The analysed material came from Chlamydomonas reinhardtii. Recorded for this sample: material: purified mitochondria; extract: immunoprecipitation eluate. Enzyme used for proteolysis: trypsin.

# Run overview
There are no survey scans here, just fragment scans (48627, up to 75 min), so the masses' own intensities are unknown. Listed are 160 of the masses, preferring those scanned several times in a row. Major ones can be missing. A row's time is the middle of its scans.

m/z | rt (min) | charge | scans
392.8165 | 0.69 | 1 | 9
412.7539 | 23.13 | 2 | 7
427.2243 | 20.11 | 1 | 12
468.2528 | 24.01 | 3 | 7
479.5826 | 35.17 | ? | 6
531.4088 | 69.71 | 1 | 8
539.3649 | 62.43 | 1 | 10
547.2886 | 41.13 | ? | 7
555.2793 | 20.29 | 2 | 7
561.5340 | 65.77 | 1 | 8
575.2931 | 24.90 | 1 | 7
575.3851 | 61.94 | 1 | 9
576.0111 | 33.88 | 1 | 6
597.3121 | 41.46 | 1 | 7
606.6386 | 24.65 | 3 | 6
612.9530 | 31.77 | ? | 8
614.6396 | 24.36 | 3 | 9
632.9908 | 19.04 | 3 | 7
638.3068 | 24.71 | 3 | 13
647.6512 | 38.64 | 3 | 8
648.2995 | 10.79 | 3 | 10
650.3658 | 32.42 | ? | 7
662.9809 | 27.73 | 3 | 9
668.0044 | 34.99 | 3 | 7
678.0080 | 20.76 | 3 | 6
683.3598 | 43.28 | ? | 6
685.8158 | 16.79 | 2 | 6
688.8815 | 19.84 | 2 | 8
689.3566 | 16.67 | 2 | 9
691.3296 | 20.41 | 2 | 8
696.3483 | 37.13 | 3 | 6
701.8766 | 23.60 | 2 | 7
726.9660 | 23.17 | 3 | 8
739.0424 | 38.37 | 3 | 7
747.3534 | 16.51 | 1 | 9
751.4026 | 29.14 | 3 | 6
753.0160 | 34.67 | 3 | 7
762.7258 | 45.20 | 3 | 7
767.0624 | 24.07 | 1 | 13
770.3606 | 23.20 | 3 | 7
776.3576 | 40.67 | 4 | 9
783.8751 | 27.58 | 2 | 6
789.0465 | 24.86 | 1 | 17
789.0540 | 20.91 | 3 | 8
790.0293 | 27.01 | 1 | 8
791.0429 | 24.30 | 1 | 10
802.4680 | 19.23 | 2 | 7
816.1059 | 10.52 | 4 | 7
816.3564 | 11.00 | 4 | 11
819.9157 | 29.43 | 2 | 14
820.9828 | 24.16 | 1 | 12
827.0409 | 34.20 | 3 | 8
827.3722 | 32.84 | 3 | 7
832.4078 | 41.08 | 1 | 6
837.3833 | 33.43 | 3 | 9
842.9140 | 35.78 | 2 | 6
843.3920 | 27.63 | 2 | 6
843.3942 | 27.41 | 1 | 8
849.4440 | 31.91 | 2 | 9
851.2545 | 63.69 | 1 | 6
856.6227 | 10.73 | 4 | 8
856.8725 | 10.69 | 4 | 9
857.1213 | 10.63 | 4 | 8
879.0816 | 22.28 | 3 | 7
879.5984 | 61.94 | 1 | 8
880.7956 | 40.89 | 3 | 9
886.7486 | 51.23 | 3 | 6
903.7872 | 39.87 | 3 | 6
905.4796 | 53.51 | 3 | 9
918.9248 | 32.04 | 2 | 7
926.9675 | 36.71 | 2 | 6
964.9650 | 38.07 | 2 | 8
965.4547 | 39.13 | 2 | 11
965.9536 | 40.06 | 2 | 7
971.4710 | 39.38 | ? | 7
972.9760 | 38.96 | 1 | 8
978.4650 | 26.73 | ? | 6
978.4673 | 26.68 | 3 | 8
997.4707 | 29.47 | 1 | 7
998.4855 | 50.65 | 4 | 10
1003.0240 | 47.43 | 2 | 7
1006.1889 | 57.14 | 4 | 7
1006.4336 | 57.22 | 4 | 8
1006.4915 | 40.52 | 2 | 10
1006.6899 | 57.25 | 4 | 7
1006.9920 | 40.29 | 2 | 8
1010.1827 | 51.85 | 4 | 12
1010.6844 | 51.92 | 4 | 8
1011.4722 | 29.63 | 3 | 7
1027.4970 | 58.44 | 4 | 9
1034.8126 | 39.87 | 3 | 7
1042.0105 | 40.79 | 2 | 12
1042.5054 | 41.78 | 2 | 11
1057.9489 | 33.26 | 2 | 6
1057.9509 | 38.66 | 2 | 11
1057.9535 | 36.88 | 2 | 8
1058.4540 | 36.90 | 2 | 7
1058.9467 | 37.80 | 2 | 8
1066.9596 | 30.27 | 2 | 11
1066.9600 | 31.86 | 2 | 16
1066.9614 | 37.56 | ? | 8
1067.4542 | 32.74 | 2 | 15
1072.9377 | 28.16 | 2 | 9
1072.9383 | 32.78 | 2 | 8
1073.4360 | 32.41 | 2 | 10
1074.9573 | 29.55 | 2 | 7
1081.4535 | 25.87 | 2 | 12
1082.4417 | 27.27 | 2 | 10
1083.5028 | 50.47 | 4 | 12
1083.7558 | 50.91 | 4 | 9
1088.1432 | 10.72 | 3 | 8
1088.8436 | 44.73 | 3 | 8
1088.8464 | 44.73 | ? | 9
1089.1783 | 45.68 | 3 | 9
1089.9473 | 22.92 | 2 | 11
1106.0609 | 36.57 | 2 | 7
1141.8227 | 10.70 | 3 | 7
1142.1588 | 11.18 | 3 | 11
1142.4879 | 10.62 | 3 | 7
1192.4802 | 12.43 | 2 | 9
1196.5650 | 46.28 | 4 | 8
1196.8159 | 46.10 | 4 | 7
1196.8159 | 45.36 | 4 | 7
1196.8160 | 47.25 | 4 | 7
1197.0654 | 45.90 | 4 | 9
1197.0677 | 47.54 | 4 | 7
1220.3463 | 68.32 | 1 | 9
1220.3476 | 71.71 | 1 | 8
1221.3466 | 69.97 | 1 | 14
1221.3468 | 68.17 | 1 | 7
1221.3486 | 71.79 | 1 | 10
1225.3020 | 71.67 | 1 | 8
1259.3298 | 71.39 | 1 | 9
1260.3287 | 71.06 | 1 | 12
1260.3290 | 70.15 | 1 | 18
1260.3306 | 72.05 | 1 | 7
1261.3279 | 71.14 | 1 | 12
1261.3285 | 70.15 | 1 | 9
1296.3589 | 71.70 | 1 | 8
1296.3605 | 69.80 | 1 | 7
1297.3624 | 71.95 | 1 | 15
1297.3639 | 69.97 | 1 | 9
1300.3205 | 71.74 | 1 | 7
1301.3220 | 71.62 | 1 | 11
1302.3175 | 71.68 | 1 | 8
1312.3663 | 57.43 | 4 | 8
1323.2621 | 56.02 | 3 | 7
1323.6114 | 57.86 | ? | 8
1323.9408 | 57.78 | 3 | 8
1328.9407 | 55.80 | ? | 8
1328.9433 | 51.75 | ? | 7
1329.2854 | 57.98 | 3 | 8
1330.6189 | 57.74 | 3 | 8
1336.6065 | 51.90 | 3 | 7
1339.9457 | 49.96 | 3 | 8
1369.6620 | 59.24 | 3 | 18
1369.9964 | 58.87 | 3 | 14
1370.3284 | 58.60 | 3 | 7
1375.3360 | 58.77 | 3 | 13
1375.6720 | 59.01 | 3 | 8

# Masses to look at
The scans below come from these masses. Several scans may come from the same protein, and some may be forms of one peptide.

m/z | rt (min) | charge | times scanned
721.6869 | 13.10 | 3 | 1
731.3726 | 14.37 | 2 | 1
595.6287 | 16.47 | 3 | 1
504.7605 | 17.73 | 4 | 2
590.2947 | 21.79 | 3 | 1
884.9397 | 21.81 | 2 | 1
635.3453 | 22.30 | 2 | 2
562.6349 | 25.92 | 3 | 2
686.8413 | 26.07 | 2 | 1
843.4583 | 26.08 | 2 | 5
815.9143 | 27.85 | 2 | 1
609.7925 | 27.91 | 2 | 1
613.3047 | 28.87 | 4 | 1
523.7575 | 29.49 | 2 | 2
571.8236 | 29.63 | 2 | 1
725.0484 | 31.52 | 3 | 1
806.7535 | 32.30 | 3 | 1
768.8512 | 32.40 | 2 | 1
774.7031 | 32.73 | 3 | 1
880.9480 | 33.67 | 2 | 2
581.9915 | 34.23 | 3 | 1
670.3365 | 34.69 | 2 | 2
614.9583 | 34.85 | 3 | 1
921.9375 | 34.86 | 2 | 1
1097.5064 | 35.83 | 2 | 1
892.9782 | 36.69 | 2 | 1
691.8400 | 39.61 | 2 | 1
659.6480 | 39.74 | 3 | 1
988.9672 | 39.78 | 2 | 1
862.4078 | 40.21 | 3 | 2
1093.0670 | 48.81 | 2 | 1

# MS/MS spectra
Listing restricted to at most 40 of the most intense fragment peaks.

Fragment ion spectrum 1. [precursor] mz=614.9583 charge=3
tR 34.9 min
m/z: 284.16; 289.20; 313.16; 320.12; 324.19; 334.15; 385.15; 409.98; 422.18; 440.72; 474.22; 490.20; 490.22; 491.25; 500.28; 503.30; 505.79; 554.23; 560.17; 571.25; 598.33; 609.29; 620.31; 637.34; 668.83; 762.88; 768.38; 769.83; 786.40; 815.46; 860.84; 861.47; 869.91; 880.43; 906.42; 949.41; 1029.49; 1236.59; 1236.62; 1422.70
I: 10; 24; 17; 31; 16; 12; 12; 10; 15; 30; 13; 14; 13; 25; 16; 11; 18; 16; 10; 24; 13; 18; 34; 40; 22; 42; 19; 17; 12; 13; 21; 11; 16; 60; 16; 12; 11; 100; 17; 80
Identified fragments: 1236.59 = y12 | 1422.70 = y14 | 880.43 = y8 | 637.34 = y5 | 620.31 = y5-NH3 | 320.12 = b3 | 440.72 = y8++ | 609.29 = p-NH3+++ | 500.28 = y4 | 490.20 = b5-H2O
Best hit: DGFTSVADAVGADHPDIR (very likely, 90%)
From: Dihydroorotate dehydrogenase (quinone), mitochondrial (CHLRE_03g199423v5, A0A2K3DZJ5)

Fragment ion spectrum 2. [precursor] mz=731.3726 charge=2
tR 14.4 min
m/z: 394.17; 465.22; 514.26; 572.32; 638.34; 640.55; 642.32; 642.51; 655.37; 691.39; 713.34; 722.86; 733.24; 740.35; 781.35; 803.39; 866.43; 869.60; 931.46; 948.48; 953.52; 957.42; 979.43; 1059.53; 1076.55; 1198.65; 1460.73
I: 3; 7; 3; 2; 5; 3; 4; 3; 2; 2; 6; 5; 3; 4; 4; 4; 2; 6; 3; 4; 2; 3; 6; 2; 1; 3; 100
Identified fragments: 465.22 = y4 | 638.34 = y11++ | 722.86 = p-NH3++ | 948.48 = y8 | 642.32 = b6 | 803.39 = y7-NH3 | 514.26 = b5 | 931.46 = y8-NH3 | 394.17 = y3 | 866.43 = b8-H2O | 691.39 = y6 | 1059.53 = y9-NH3 | 1076.55 = y9
Best hit: DAAKQQELIASC(+57.02)K (near certain, 99%)
From: sulfate adenylyltransferase (CHLRE_02g107450v5, A8I3V3)

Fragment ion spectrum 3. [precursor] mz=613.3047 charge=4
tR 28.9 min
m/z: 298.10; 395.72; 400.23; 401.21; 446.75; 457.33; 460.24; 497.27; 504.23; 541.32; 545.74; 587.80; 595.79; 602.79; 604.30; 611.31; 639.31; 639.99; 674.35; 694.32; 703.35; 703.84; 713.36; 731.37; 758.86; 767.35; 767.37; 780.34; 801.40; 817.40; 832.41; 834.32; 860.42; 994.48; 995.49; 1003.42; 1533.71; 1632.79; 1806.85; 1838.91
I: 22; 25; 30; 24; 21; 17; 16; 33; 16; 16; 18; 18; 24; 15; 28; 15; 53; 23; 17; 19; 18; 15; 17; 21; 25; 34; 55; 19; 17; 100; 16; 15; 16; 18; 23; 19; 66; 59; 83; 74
Identified fragments: 817.40 = p+++ | 1806.85 = y16 | 1533.71 = y13 | 1632.79 = y14 | 767.37 = y13++ | 497.27 = b5 | 758.86 = y13-NH3++ | 731.37 = b7 | 694.32 = y12-NH3++ | 587.80 = b11++ | 994.48 = y8 | 713.36 = b7-H2O | 860.42 = y15++
Best hit: KVGDPFSSVEQGPQVDDDQFKK (very likely, 90%)
From: Aldehyde dehydrogenase domain-containing protein (CHLRE_12g500150v5, A0A2K3D399)

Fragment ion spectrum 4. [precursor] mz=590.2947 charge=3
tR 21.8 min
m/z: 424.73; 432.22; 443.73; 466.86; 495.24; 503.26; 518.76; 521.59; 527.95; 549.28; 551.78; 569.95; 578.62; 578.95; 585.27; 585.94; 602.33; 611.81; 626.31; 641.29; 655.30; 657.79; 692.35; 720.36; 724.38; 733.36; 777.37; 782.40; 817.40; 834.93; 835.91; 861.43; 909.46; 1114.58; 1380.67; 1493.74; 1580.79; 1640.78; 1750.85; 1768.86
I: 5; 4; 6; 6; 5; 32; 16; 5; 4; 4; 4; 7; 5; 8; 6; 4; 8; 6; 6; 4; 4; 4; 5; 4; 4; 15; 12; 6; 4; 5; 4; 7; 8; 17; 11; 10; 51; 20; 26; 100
Identified fragments: 1768.86 = p | 1580.79 = y14 | 503.26 = y4 | 1114.58 = y10 | 518.76 = b10++ | 733.36 = y6 | 1380.67 = y12 | 1493.74 = y13 | 602.33 = y5 | 861.43 = y7 | 626.31 = y11++ | 782.40 = y14-NH3++ | 549.28 = y10-NH3++ | 655.30 = b6 | 432.22 = y3
Best hit: TSSLEHPGVQMVAQER (near certain, 99%)
From: sulfate adenylyltransferase (CHLRE_02g107450v5, A8I3V3)

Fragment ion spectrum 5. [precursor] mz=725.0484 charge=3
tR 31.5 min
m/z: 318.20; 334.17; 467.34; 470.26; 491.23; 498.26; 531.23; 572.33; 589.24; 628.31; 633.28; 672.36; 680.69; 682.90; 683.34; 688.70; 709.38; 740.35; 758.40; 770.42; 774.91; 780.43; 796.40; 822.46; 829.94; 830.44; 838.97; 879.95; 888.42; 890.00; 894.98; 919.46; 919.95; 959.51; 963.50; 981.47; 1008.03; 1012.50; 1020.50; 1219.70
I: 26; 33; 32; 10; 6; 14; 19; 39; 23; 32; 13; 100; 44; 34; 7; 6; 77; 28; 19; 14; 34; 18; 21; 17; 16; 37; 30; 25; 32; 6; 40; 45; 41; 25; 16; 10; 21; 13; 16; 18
Identified fragments: 672.36 = y19+++ | 709.38 = y7 | 894.98 = y17++ | 959.51 = y18++ | 1008.03 = y19++ | 1219.70 = y12 | 822.46 = y8 | 829.94 = y16-NH3++ | 498.26 = b5 | 470.26 = a5
Best hit: ASPELQQEAQGLVIHPSAAAR (very likely, 90%)
From: Core domain-containing protein (CHLRE_07g349600v5, A0A2K3DL73)

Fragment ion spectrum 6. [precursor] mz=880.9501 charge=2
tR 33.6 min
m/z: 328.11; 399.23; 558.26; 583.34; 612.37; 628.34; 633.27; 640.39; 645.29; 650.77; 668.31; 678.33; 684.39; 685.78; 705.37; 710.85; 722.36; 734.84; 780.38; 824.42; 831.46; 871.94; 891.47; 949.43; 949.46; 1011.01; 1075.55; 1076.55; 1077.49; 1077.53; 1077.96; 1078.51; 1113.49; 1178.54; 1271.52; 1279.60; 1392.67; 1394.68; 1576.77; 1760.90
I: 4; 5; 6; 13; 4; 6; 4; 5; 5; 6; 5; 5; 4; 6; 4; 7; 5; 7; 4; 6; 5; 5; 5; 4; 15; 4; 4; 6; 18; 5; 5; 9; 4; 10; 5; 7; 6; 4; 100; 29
Identified fragments: 1576.77 = y15 | 1077.49 = y10 | 583.34 = b6 | 1178.54 = y11 | 1279.60 = y12 | 1392.67 = y13 | 824.42 = y16++ | 871.94 = p-H2O++ | 949.43 = y8 | 780.38 = y15-NH3++ | 684.39 = b7 | 705.37 = y6
Best hit: LAPSLTTGAEDC(+57.02)VSALR (near certain, 99%)
From: C3H1-type domain-containing protein (CHLRE_01g031004v5, A0A2K3E6S4)

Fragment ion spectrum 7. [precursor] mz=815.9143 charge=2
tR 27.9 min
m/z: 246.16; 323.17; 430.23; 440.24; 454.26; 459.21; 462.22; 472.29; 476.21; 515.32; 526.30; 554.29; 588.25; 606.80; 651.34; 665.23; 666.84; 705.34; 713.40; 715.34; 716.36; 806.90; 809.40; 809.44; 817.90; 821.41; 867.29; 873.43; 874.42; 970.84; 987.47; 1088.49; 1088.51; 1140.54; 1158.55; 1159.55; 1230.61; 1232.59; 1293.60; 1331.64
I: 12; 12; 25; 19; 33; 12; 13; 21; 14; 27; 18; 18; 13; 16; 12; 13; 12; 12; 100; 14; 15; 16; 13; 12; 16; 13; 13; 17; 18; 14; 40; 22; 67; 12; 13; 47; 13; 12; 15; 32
Identified fragments: 713.40 = y6 | 1088.51 = y9 | 1159.55 = y10 | 987.47 = y8 | 454.26 = b5-H2O | 1331.64 = y12 | 873.43 = y7 | 606.80 = y11-H2O++ | 806.90 = p-H2O++ | 1230.61 = y11 | 246.16 = y2
Best hit: SVLTAATNC(+57.02)PQELAR (near certain, 99%)
From: Small ribosomal subunit protein uS10 domain-containing protein (CHLRE_24g755297v5, A0A2K3CN25)

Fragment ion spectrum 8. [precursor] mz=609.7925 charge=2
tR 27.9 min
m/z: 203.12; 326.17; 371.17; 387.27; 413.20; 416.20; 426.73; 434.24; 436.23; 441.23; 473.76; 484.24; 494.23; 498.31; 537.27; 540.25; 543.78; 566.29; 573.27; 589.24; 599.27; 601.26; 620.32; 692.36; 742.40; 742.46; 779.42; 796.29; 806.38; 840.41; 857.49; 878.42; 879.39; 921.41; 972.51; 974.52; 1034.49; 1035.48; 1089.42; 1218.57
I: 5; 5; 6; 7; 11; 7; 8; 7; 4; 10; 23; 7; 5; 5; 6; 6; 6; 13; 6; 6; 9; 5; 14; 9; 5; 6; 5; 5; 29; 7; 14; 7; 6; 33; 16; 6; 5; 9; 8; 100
Identified fragments: 1218.57 = p | 921.41 = y8 | 806.38 = y7 | 620.32 = y5 | 413.20 = b4 | 599.27 = b6 | 416.20 = AWGT internal | 434.24 = y4 | 1034.49 = y9 | 326.17 = PLD internal
Best hit: SPLDDAWGTTR (near certain, 99%)
From: Uncharacterized protein (CHLRE_02g099800v5, A0A2K3E286)
Looks chimeric with: NMDDNIQVLR (2+, m/z 609.30): 387.27 = y3 | 742.46 = y6 | 857.49 = y7 | 972.51 = y8

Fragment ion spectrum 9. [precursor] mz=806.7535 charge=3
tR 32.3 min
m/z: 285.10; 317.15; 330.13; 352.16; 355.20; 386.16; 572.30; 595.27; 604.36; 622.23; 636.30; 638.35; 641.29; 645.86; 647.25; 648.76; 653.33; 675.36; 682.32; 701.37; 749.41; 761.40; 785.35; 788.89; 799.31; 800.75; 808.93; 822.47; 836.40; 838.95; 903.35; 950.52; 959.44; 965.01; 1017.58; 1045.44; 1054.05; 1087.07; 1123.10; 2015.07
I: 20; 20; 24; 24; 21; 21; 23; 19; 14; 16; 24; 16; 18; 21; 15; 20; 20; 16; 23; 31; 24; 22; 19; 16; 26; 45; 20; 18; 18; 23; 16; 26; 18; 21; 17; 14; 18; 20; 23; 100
Identified fragments: 2015.07 = y19 | 800.75 = p-H2O+++ | 950.52 = y18-H2O++ | 572.30 = y6 | 386.16 = b5-H2O | 355.20 = y7++ | 645.86 = y13++ | 1087.07 = b22++ | 822.47 = y8 | 1017.58 = y10-NH3
Best hit: SSAASPELQQEAQGLVIHPSAAAR (toss-up, 60%)
From: Core domain-containing protein (CHLRE_07g349600v5, A0A2K3DL73), if the peptide is right

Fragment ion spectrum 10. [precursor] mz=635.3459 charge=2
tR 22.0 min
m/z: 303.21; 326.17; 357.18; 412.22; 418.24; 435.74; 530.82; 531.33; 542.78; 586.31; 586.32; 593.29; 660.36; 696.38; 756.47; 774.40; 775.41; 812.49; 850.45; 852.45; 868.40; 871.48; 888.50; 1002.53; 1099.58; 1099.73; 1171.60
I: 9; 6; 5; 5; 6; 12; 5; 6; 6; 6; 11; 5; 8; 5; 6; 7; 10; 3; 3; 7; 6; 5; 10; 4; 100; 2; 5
Identified fragments: 1099.58 = y9 | 435.74 = y7-NH3++ | 303.21 = y2 | 660.36 = y5 | 774.40 = y6 | 852.45 = b8 | 418.24 = y3 | 531.33 = y4 | 326.17 = PDL internal | 593.29 = b6-NH3 | 357.18 = LNE internal | 1002.53 = y8
Best hit: VAPDLNELDKR (near certain, 99%)
From: Dihydroorotate dehydrogenase (quinone), mitochondrial (CHLRE_03g199423v5, A0A2K3DZJ5)

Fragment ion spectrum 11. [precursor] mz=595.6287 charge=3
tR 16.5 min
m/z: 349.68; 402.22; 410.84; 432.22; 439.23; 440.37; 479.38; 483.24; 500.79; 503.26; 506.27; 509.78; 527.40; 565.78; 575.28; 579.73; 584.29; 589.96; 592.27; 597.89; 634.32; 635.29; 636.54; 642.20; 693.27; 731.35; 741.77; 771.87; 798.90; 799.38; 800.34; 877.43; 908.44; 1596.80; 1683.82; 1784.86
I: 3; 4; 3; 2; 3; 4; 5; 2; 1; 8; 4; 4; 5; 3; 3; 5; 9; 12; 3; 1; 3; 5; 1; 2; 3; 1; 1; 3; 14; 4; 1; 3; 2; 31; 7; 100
Relative to scan 4, the neutral mass is about 16.00 Da heavier. The peaks in common include scan 4's y3 and y4. Shifted by that mass, divided by the ion's charge: scan 4's y7 to 877.43, y11++ to 634.32, y14 to 1596.80.
Identified fragments: 1784.86 = p | 1596.80 = y14 | 798.90 = y14++ | 589.96 = p-NH3+++ | 503.26 = y4 | 1683.82 = y15 | 565.78 = y10++ | 634.32 = y11++ | 877.43 = y7 | 592.27 = b11++ | 432.22 = y3 | 908.44 = b9 | 731.35 = y6-H2O
Best hit: TSSLEHPGVQM(+15.99)VAQER (near certain, 99%)
From: sulfate adenylyltransferase (CHLRE_02g107450v5, A8I3V3)

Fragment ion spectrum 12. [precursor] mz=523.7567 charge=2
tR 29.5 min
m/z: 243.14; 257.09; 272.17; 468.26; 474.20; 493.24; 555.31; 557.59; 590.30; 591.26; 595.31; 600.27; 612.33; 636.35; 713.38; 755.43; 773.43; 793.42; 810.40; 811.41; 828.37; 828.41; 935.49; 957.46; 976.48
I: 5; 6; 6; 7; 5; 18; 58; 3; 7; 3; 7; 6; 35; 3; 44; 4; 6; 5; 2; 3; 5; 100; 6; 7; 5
Identified fragments: 828.41 = y7 | 555.31 = y4 | 713.38 = y6 | 612.33 = y5 | 957.46 = y8-H2O | 595.31 = y5-NH3 | 272.17 = y2 | 474.20 = b5-H2O | 810.40 = y7-H2O
Best hit: AFDTGPWPR (near certain, 99%)
From: Aldehyde dehydrogenase domain-containing protein (CHLRE_12g500150v5, A0A2K3D399)

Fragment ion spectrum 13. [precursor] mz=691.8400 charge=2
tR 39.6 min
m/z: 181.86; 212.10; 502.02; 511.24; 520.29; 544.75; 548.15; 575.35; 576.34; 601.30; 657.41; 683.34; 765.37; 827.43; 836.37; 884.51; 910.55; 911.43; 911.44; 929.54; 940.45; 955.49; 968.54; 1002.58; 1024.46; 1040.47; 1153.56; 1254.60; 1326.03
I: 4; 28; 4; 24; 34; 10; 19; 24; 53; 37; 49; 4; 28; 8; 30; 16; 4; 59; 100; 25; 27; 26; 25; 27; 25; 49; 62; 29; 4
Identified fragments: 1153.56 = y9 | 911.43 = y7 | 1040.47 = y8 | 601.30 = b6-H2O | 520.29 = y4 | 1254.60 = y10
Best hit: GATLEFEDTLMR (very likely, 90%)
From: Core domain-containing protein (CHLRE_07g349600v5, A0A2K3DL73)

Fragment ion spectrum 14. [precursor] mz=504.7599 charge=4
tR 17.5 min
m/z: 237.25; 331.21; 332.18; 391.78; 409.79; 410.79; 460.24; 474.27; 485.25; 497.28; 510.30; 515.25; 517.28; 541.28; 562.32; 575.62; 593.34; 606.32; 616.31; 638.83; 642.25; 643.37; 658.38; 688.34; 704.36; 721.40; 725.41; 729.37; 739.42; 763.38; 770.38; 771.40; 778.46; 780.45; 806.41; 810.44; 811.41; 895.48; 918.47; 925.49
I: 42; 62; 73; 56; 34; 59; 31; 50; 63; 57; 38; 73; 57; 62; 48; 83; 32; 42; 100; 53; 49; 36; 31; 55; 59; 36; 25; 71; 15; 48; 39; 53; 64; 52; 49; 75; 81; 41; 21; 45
Identified fragments: 811.41 = y16++ | 331.21 = y3 | 541.28 = y16+++ | 806.41 = y8 | 763.38 = b8 | 770.38 = b16-NH3++ | 460.24 = y4
Best hit: VASHPGVDKTAFTGSTEVGR (very likely, 90%)
From: Aldehyde dehydrogenase domain-containing protein (CHLRE_12g500150v5, A0A2K3D399)

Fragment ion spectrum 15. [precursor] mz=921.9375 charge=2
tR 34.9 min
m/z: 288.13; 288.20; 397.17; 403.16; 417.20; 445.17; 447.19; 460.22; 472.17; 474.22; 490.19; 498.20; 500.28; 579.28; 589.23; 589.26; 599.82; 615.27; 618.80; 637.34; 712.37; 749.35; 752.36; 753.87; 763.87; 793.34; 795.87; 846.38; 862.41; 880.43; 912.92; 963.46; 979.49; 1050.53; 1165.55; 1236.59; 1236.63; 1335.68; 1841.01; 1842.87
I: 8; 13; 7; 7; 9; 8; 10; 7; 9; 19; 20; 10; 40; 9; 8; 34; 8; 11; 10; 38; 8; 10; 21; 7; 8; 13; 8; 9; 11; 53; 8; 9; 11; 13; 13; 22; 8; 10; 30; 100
Same neutral mass as scan 1, at another charge and at about the same time. Shared peaks include that scan's y4, y5, y8 and y12.
Identified fragments: 1842.87 = p | 880.43 = y8 | 500.28 = y4 | 637.34 = y5 | 589.26 = b6-H2O | 1236.59 = y12 | 752.36 = y6 | 490.19 = b5-H2O | 1165.55 = y11 | 1050.53 = y10 | 288.20 = y2 | 793.34 = b8 | 862.41 = y8-H2O | 979.49 = y9 | 618.80 = y12++ | 1335.68 = y13 | 846.38 = b9-H2O | 963.46 = b10 | 912.92 = p-H2O++ | 753.87 = y15-NH3++ | 403.16 = b4-H2O
Best hit: DGFTSVADAVGADHPDIR (near certain, 99%)
From: Dihydroorotate dehydrogenase (quinone), mitochondrial (CHLRE_03g199423v5, A0A2K3DZJ5)

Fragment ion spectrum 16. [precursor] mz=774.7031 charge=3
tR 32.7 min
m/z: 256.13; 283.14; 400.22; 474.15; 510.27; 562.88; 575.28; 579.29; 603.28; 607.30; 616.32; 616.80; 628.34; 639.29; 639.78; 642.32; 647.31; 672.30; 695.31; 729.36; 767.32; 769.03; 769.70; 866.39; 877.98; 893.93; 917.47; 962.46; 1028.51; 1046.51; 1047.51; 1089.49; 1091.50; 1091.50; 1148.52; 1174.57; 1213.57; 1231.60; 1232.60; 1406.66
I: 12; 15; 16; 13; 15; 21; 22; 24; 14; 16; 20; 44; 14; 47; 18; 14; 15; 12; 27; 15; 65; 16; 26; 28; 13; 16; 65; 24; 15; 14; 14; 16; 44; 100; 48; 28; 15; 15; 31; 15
Identified fragments: 1091.50 = y9 | 767.32 = y6 | 917.47 = b9 | 1148.52 = y10 | 866.39 = y7 | 1174.57 = b11 | 400.22 = b4 | 607.30 = b12-H2O++ | 769.03 = p-NH3+++ | 647.31 = PFSSVE internal | 1028.51 = b10-H2O | 1213.57 = b12-H2O | 1231.60 = b12 | 1046.51 = b10 | 1047.51 = b10 isotope | 474.15 = DDDQ internal
Best hit: KVGDPFSSVEQGPQVDDDQFK (very likely, 90%)
From: Aldehyde dehydrogenase domain-containing protein (CHLRE_12g500150v5, A0A2K3D399)

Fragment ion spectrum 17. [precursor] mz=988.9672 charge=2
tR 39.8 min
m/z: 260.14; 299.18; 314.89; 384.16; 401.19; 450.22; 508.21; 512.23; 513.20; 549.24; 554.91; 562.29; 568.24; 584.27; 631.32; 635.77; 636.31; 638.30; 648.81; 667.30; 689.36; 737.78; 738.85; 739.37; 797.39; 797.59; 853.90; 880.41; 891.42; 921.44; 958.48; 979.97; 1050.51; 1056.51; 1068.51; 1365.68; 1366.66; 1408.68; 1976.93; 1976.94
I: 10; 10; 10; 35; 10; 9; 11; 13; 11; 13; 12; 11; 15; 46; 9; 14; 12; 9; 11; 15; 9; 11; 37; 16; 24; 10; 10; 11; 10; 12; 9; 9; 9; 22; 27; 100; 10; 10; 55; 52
Identified fragments: 1365.68 = y12 | 1976.94 = p | 738.85 = y13-H2O++ | 384.16 = b3 | 1068.51 = y9 | 797.39 = y14++ | 1056.51 = b9 | 636.31 = y5 | 921.44 = y8 | 508.21 = y4 | 891.42 = b8-H2O | 979.97 = p-H2O++ | 1050.51 = y9-H2O
Best hit: GYYVEPTVFADVKDDMK (very likely, 90%)
From: Aldehyde dehydrogenase domain-containing protein (CHLRE_12g500150v5, A0A2K3D399)

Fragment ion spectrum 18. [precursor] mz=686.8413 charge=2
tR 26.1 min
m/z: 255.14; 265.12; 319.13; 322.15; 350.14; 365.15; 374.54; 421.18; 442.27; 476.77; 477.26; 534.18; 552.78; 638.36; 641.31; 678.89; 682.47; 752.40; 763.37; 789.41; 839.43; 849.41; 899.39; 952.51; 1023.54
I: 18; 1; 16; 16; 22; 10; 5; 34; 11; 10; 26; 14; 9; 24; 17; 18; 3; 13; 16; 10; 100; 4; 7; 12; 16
Identified fragments: 839.43 = y7 | 421.18 = b4 | 638.36 = y5 | 350.14 = b3 | 1023.54 = y9 | 322.15 = a3 | 752.40 = y6 | 952.51 = y8 | 365.15 = SNY internal | 476.77 = y8++
Best hit: GEYALSNYTQVK (very likely, 90%)
From: Aldehyde dehydrogenase domain-containing protein (CHLRE_12g500150v5, A0A2K3D399)

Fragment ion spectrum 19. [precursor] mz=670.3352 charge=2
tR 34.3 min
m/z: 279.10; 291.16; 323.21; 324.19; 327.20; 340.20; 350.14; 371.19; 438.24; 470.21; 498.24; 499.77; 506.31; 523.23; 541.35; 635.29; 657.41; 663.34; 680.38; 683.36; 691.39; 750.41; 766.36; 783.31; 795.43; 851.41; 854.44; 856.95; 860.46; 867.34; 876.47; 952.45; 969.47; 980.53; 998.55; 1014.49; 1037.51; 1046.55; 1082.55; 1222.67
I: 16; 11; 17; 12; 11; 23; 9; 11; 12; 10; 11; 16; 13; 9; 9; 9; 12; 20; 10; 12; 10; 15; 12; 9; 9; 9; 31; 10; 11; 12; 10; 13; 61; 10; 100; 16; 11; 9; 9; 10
Identified fragments: 969.47 = y8 | 854.44 = y7 | 952.45 = y8-NH3 | 371.19 = b4 | 691.39 = y6 | 1082.55 = y9
Best hit: DAALDYC(+57.02)IGLTK (very likely, 90%)
From: Dihydroorotate dehydrogenase (quinone), mitochondrial (CHLRE_03g199423v5, A0A2K3DZJ5)

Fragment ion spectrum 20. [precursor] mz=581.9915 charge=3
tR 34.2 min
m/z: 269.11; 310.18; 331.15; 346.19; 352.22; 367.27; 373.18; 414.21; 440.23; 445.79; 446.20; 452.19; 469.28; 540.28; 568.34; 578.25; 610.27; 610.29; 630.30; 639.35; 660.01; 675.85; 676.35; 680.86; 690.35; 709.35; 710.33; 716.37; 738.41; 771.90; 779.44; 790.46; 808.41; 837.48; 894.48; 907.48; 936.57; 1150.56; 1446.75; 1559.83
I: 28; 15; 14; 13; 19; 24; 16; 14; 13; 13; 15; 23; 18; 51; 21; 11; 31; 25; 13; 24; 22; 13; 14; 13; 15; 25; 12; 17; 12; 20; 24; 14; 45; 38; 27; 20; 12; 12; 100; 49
Identified fragments: 1446.75 = y12 | 1559.83 = y13 | 808.41 = y6 | 837.48 = b8 | 610.27 = y4 | 709.35 = y5 | 907.48 = y7 | 771.90 = y13-NH3++ | 1150.56 = y9
Best hit: ALLPAKQDVVVFQC(+57.02)R (near certain, 99%)
From: sulfate adenylyltransferase (CHLRE_02g107450v5, A8I3V3)

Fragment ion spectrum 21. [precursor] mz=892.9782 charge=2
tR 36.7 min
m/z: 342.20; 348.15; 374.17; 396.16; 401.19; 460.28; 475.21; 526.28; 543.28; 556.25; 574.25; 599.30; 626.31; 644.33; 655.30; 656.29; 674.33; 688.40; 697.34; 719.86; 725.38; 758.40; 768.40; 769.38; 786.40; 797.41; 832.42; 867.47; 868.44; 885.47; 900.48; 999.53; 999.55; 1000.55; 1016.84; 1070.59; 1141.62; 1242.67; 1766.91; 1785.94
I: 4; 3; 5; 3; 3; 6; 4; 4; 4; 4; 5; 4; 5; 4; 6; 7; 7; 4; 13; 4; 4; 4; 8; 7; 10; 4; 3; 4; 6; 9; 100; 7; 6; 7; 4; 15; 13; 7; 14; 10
Identified fragments: 900.48 = y8 | 1070.59 = y10 | 697.34 = b7-H2O | 1141.62 = y11 | 786.40 = b8 | 885.47 = b9 | 768.40 = b8-H2O | 1242.67 = y12 | 769.38 = b8-NH3 | 868.44 = b9-NH3 | 460.28 = y4 | 999.55 = y9 | 374.17 = SNTA internal | 626.31 = b6-H2O | 342.20 = b3 | 688.40 = y6 | 758.40 = a8 | 644.33 = b6 | 543.28 = b5 | 867.47 = b9-H2O
Best hit: IVESNTAAVPDLDTLAR (near certain, 99%)
From: Uncharacterized protein (CHLRE_02g099800v5, A0A2K3E286)

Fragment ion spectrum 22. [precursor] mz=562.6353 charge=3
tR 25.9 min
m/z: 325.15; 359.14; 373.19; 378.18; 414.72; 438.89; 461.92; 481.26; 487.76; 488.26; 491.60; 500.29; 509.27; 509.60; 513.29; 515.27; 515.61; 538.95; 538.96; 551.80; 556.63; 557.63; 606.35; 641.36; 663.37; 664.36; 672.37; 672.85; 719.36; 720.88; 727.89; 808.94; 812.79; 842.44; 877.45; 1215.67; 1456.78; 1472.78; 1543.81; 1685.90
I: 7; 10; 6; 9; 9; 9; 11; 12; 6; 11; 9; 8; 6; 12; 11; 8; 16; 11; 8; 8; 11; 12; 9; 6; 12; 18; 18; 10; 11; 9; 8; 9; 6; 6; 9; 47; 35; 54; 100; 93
Identified fragments: 1543.81 = y14 | 1685.90 = p | 1472.78 = y13 | 1215.67 = y11 | 672.37 = y12++ | 663.37 = y12-H2O++ | 556.63 = p-H2O+++ | 359.14 = PC(+57.02)T internal | 877.45 = y8 | 491.60 = y13+++ | 551.80 = y10++ | 727.89 = y13-H2O++ | 325.15 = b4-H2O | 487.76 = y9++
Best hit: AAAEQLKPC(+57.02)TLELGGK (very likely, 90%)
From: Aldehyde dehydrogenase domain-containing protein (CHLRE_12g500150v5, A0A2K3D399)

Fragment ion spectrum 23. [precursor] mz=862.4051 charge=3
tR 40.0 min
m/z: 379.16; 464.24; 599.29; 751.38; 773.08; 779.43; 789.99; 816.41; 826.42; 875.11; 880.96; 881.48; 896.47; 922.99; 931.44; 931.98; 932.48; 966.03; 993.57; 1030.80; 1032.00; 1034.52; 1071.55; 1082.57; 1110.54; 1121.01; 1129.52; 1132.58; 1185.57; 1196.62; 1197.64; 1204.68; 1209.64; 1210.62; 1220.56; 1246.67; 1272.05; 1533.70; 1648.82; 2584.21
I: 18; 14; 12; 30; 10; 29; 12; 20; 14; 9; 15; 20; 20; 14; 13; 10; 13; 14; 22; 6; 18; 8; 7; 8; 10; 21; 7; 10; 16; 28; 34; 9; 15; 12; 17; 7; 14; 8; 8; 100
Identified fragments: -
Best hit: no reliable match

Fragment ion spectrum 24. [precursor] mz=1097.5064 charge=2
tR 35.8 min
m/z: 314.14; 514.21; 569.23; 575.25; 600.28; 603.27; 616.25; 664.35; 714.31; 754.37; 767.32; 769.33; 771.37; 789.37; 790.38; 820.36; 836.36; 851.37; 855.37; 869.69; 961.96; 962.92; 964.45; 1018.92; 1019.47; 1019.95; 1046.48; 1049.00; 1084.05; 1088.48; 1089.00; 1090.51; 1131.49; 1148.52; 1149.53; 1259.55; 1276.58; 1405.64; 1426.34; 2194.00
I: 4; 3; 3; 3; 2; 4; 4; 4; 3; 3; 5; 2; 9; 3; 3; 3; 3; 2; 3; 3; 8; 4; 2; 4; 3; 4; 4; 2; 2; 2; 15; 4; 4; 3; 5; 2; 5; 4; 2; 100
Against scan 16, this peptide measures about 128.09 Da lighter. The peaks in common include scan 16's y6 and y10. Moved by the same mass: scan 16's b9 to 789.37 (b8 here), b11 to 1046.48 (b10 here).
Identified fragments: 2194.00 = p | 1089.00 = p-NH3++ | 771.37 = b8-H2O | 961.96 = y17++ | 767.32 = y6 | 1276.58 = y11 | 1131.49 = y10-NH3 | 1405.64 = y12 | 603.27 = b6 | 1046.48 = b10 | 1148.52 = y10 | 1019.47 = y18++ | 789.37 = b8 | 1259.55 = y11-NH3 | 1088.48 = p-H2O++
Best hit: VGDPFSSVEQGPQVDDDQFK (very likely, 90%)
From: Aldehyde dehydrogenase domain-containing protein (CHLRE_12g500150v5, A0A2K3D399)

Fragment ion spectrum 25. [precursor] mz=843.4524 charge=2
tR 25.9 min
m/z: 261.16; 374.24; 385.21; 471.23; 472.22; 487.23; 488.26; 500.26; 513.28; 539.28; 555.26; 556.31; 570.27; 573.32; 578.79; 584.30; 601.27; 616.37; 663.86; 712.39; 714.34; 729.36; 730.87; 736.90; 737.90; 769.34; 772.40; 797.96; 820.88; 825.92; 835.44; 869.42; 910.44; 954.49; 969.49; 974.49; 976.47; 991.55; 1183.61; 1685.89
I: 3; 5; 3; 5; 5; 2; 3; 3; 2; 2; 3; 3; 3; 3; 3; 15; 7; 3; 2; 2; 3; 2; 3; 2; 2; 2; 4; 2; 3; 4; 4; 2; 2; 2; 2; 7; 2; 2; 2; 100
Identified fragments: 1685.89 = p | 584.30 = b6 | 974.49 = y9 | 374.24 = y4 | 472.22 = PC(+57.02)TL internal | 471.23 = b5 | 772.40 = y14++ | 261.16 = y3 | 616.37 = y6 | 556.31 = a6 | 663.86 = y12-NH3++ | 712.39 = b7 | 736.90 = y13++ | 969.49 = b9 | 1183.61 = b11
Best hit: AAAEQLKPC(+57.02)TLELGGK (near certain, 99%)
From: Aldehyde dehydrogenase domain-containing protein (CHLRE_12g500150v5, A0A2K3D399)

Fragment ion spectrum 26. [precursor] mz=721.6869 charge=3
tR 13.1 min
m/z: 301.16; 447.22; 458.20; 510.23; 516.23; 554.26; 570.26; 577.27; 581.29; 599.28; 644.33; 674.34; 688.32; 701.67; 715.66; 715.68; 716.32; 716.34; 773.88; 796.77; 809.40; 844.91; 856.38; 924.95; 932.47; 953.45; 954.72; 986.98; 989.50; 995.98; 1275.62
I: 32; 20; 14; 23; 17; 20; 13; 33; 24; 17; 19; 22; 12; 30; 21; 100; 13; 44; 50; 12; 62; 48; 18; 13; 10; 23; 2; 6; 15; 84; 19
Identified fragments: 715.68 = p-H2O+++ | 995.98 = y25++ | 809.40 = y20++ | 773.88 = y19++ | 844.91 = y21++ | 1275.62 = y16 | 599.28 = b8-H2O | 989.50 = y12 | 688.32 = b9 | 932.47 = y11 | 986.98 = y25-H2O++
Best hit: TASGASAAAEASAGAGKGAEAASGGGK (very likely, 90%)
From: Uncharacterized protein (CHLRE_10g428350v5, A0A2K3D9N2)

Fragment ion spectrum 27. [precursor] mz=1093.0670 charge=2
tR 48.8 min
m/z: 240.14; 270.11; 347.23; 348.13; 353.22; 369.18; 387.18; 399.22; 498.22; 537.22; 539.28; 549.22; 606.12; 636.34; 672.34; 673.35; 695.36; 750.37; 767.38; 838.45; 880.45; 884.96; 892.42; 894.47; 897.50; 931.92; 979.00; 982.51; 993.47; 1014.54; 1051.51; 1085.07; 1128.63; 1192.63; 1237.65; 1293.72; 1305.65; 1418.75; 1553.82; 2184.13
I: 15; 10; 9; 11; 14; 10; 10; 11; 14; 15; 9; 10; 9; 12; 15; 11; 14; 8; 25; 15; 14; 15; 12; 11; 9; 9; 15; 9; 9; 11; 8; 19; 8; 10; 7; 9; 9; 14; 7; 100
Identified fragments: 767.38 = b8 | 672.34 = y7 | 884.96 = y18-H2O++ | 979.00 = y20++ | 1418.75 = y14 | 892.42 = y9 | 399.22 = b4 | 1293.72 = b13 | 993.47 = y10 | 1305.65 = y13
Best hit: EVGLPDGVLNVVTGYGPTAGNR (very likely, 90%)
From: Aldehyde dehydrogenase domain-containing protein (CHLRE_12g500150v5, A0A2K3D399)

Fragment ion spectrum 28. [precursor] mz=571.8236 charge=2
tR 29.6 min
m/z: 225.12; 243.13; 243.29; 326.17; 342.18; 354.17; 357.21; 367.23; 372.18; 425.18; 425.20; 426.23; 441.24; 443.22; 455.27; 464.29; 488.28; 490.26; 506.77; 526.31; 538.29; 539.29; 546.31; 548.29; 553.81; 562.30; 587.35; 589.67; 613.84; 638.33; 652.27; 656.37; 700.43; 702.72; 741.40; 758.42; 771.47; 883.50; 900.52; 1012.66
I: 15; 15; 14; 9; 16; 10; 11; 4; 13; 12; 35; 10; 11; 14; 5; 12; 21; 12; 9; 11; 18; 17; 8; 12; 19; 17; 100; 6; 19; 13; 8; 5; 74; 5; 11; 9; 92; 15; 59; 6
Identified fragments: 587.35 = y5 | 771.47 = y7 | 700.43 = y6 | 900.52 = y8 | 425.20 = b4-H2O | 488.28 = y4 | 342.18 = VNQ internal | 225.12 = b2-H2O | 243.13 = b2 | 443.22 = b4 | 357.21 = y3-NH3 | 441.24 = VNQV internal | 354.17 = b3-H2O
Best hit: ELEALVNQVK (near certain, 99%)
From: Dihydroorotate dehydrogenase (quinone), mitochondrial (CHLRE_03g199423v5, A0A2K3DZJ5)

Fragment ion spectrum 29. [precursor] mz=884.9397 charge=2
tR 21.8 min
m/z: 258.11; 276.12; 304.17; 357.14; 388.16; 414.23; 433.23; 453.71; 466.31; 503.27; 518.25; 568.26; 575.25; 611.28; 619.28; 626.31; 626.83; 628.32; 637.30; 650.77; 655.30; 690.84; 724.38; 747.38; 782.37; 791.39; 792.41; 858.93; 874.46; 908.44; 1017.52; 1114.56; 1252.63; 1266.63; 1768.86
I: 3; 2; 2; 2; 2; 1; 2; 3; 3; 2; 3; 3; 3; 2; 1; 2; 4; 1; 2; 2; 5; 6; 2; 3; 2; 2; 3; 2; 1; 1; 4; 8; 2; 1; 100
The same neutral mass as scan 4, at another charge and at about the same time. Shared peaks include scan 4's b6, y4, y10 and y11++.
Identified fragments: 1768.86 = p | 1114.56 = y10 | 690.84 = y12++ | 655.30 = b6 | 1017.52 = y9 | 258.11 = b3-H2O | 518.25 = b5 | 747.38 = y13++ | 637.30 = b6-H2O | 626.31 = y11++ | 304.17 = y2 | 782.37 = y14-NH3++ | 276.12 = b3 | 503.27 = y4 | 1266.63 = b12 | 908.44 = b9
Best hit: TSSLEHPGVQMVAQER (near certain, 99%)
From: sulfate adenylyltransferase (CHLRE_02g107450v5, A8I3V3)

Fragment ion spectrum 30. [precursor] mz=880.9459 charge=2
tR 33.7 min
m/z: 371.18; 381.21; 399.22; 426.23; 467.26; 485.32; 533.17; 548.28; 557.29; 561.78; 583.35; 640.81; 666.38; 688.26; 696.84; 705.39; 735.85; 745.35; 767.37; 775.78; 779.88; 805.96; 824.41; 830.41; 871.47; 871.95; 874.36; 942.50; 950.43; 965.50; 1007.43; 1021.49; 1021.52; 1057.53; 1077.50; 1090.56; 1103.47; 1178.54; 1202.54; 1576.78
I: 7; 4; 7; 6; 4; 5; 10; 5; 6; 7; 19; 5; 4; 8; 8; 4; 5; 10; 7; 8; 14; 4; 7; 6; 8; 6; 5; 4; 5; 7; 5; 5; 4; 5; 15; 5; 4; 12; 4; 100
The same precursor as scan 6 and at about the same time. Shared peaks include scan 6's b6, y10, y11, y15 and y16++.
Identified fragments: 1576.78 = y15 | 583.35 = b6 | 1077.50 = y10 | 779.88 = y15-H2O++ | 1178.54 = y11 | 696.84 = y13++ | 824.41 = y16++ | 871.95 = p-H2O++ | 557.29 = PSLTTG internal | 666.38 = b7-H2O | 705.39 = y6
Best hit: LAPSLTTGAEDC(+57.02)VSALR (very likely, 90%)
From: C3H1-type domain-containing protein (CHLRE_01g031004v5, A0A2K3E6S4)

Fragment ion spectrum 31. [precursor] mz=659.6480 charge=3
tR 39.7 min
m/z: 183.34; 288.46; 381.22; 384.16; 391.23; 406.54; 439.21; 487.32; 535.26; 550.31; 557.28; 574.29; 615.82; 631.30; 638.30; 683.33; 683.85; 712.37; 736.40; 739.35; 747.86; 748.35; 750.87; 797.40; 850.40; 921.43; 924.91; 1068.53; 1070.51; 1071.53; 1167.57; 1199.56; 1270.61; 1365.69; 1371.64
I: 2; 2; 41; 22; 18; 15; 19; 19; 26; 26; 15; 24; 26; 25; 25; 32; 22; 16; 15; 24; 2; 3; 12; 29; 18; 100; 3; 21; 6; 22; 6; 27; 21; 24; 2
Same neutral mass as scan 17, in a different charge state and at about the same time. Recurring here: that scan's b3, y8, y12 and y14++.
Identified fragments: 921.43 = y8 | 683.33 = y12++ | 797.40 = y14++ | 1365.69 = y12 | 739.35 = y13-NH3++ | 384.16 = b3 | 850.40 = y7 | 1167.57 = y10 | 747.86 = y13++
Best hit: GYYVEPTVFADVKDDMK (very likely, 90%)
From: Aldehyde dehydrogenase domain-containing protein (CHLRE_12g500150v5, A0A2K3D399)

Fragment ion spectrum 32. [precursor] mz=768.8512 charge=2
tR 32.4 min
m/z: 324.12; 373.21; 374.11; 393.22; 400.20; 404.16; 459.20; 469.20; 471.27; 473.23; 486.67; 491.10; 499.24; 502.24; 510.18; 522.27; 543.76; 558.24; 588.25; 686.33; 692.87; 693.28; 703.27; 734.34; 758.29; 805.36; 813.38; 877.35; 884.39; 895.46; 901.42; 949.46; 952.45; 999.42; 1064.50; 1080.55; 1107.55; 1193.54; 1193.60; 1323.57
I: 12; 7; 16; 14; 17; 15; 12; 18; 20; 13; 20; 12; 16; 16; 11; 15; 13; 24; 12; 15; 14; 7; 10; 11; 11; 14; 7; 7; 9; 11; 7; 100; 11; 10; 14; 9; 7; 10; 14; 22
Identified fragments: 949.46 = y9 | 522.27 = y4 | 1064.50 = y10 | 393.22 = y3 | 473.23 = b4 | 588.25 = b5 | 1193.54 = y11 | 884.39 = b9 | 813.38 = b8
Best hit: TLEEDPGAAMEFAR (very likely, 90%)
From: AAA+ ATPase domain-containing protein (CHLRE_17g739752v5, A0A2K3CRM9)

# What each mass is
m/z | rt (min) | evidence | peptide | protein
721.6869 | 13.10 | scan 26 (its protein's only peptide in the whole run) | TASGASAAAEASAGAGKGAEAASGGGK | Uncharacterized protein (A0A2K3D9N2) (rests on one peptide)
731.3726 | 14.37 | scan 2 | DAAKQQELIASC(+57.02)K | sulfate adenylyltransferase (A8I3V3)
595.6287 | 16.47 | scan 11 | TSSLEHPGVQM(+15.99)VAQER | sulfate adenylyltransferase (A8I3V3)
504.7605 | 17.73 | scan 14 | VASHPGVDKTAFTGSTEVGR | Aldehyde dehydrogenase domain-containing protein (A0A2K3D399)
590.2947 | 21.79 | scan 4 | TSSLEHPGVQMVAQER | sulfate adenylyltransferase (A8I3V3)
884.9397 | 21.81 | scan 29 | TSSLEHPGVQMVAQER | sulfate adenylyltransferase (A8I3V3)
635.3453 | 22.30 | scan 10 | VAPDLNELDKR | Dihydroorotate dehydrogenase (quinone), mitochondrial (A0A2K3DZJ5)
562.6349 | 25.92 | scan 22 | AAAEQLKPC(+57.02)TLELGGK | Aldehyde dehydrogenase domain-containing protein (A0A2K3D399)
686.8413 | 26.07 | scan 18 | GEYALSNYTQVK | Aldehyde dehydrogenase domain-containing protein (A0A2K3D399)
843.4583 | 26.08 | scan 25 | AAAEQLKPC(+57.02)TLELGGK | Aldehyde dehydrogenase domain-containing protein (A0A2K3D399)
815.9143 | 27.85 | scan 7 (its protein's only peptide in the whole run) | SVLTAATNC(+57.02)PQELAR | Small ribosomal subunit protein uS10 domain-containing protein (A0A2K3CN25) (rests on one peptide)
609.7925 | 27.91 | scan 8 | SPLDDAWGTTR | Uncharacterized protein (A0A2K3E286)
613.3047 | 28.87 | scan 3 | KVGDPFSSVEQGPQVDDDQFKK | Aldehyde dehydrogenase domain-containing protein (A0A2K3D399)
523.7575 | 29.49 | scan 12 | AFDTGPWPR | Aldehyde dehydrogenase domain-containing protein (A0A2K3D399)
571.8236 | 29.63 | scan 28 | ELEALVNQVK | Dihydroorotate dehydrogenase (quinone), mitochondrial (A0A2K3DZJ5)
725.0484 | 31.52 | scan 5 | ASPELQQEAQGLVIHPSAAAR | Core domain-containing protein (A0A2K3DL73)
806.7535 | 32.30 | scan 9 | SSAASPELQQEAQGLVIHPSAAAR (uncertain) | Core domain-containing protein (A0A2K3DL73), if the peptide is right
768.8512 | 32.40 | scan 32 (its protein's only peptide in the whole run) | TLEEDPGAAMEFAR | AAA+ ATPase domain-containing protein (A0A2K3CRM9) (rests on one peptide)
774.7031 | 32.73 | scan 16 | KVGDPFSSVEQGPQVDDDQFK | Aldehyde dehydrogenase domain-containing protein (A0A2K3D399)
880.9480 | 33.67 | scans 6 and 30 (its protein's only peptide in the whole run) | LAPSLTTGAEDC(+57.02)VSALR | C3H1-type domain-containing protein (A0A2K3E6S4) (rests on one peptide)
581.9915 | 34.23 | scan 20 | ALLPAKQDVVVFQC(+57.02)R | sulfate adenylyltransferase (A8I3V3)
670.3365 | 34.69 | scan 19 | DAALDYC(+57.02)IGLTK | Dihydroorotate dehydrogenase (quinone), mitochondrial (A0A2K3DZJ5)
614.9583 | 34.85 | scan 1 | DGFTSVADAVGADHPDIR | Dihydroorotate dehydrogenase (quinone), mitochondrial (A0A2K3DZJ5)
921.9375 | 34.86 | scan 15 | DGFTSVADAVGADHPDIR | Dihydroorotate dehydrogenase (quinone), mitochondrial (A0A2K3DZJ5)
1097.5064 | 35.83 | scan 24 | VGDPFSSVEQGPQVDDDQFK | Aldehyde dehydrogenase domain-containing protein (A0A2K3D399)
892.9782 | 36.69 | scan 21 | IVESNTAAVPDLDTLAR | Uncharacterized protein (A0A2K3E286)
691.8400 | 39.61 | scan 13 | GATLEFEDTLMR | Core domain-containing protein (A0A2K3DL73)
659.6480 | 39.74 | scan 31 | GYYVEPTVFADVKDDMK | Aldehyde dehydrogenase domain-containing protein (A0A2K3D399)
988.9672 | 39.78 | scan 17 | GYYVEPTVFADVKDDMK | Aldehyde dehydrogenase domain-containing protein (A0A2K3D399)
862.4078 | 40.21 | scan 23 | unassigned | -
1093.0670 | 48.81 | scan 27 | EVGLPDGVLNVVTGYGPTAGNR | Aldehyde dehydrogenase domain-containing protein (A0A2K3D399)

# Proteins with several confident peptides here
- Scans 1, 10, 15, 19 and 28: 4 peptides of Dihydroorotate dehydrogenase (quinone), mitochondrial (CHLRE_03g199423v5, A0A2K3DZJ5). These scans cover residues 183-194, 222-231, 251-261 and 377-394 of its 415 residues.
- Scans 2, 4, 11, 20 and 29: 3 peptides of sulfate adenylyltransferase (CHLRE_02g107450v5, A8I3V3). These scans cover residues 61-73, 173-188 and 217-231 of its 429 residues.
- Scans 3, 12, 14, 16, 17, 18, 22, 24, 25, 27 and 31: 9 peptides of Aldehyde dehydrogenase domain-containing protein (CHLRE_12g500150v5, A0A2K3D399). These scans cover residues 105-113, 245-286, 291-306, 364-385, 411-427 and 511-522 of its 534 residues.
- Scans 5 and 13: 2 peptides of Core domain-containing protein (CHLRE_07g349600v5, A0A2K3DL73). These scans cover residues 68-88 and 151-162 of its 188 residues. Scan 9 may belong here too.
- Scans 8 and 21: 2 peptides of Uncharacterized protein (CHLRE_02g099800v5, A0A2K3E286). These scans cover residues 118-128 and 138-154 of its 336 residues.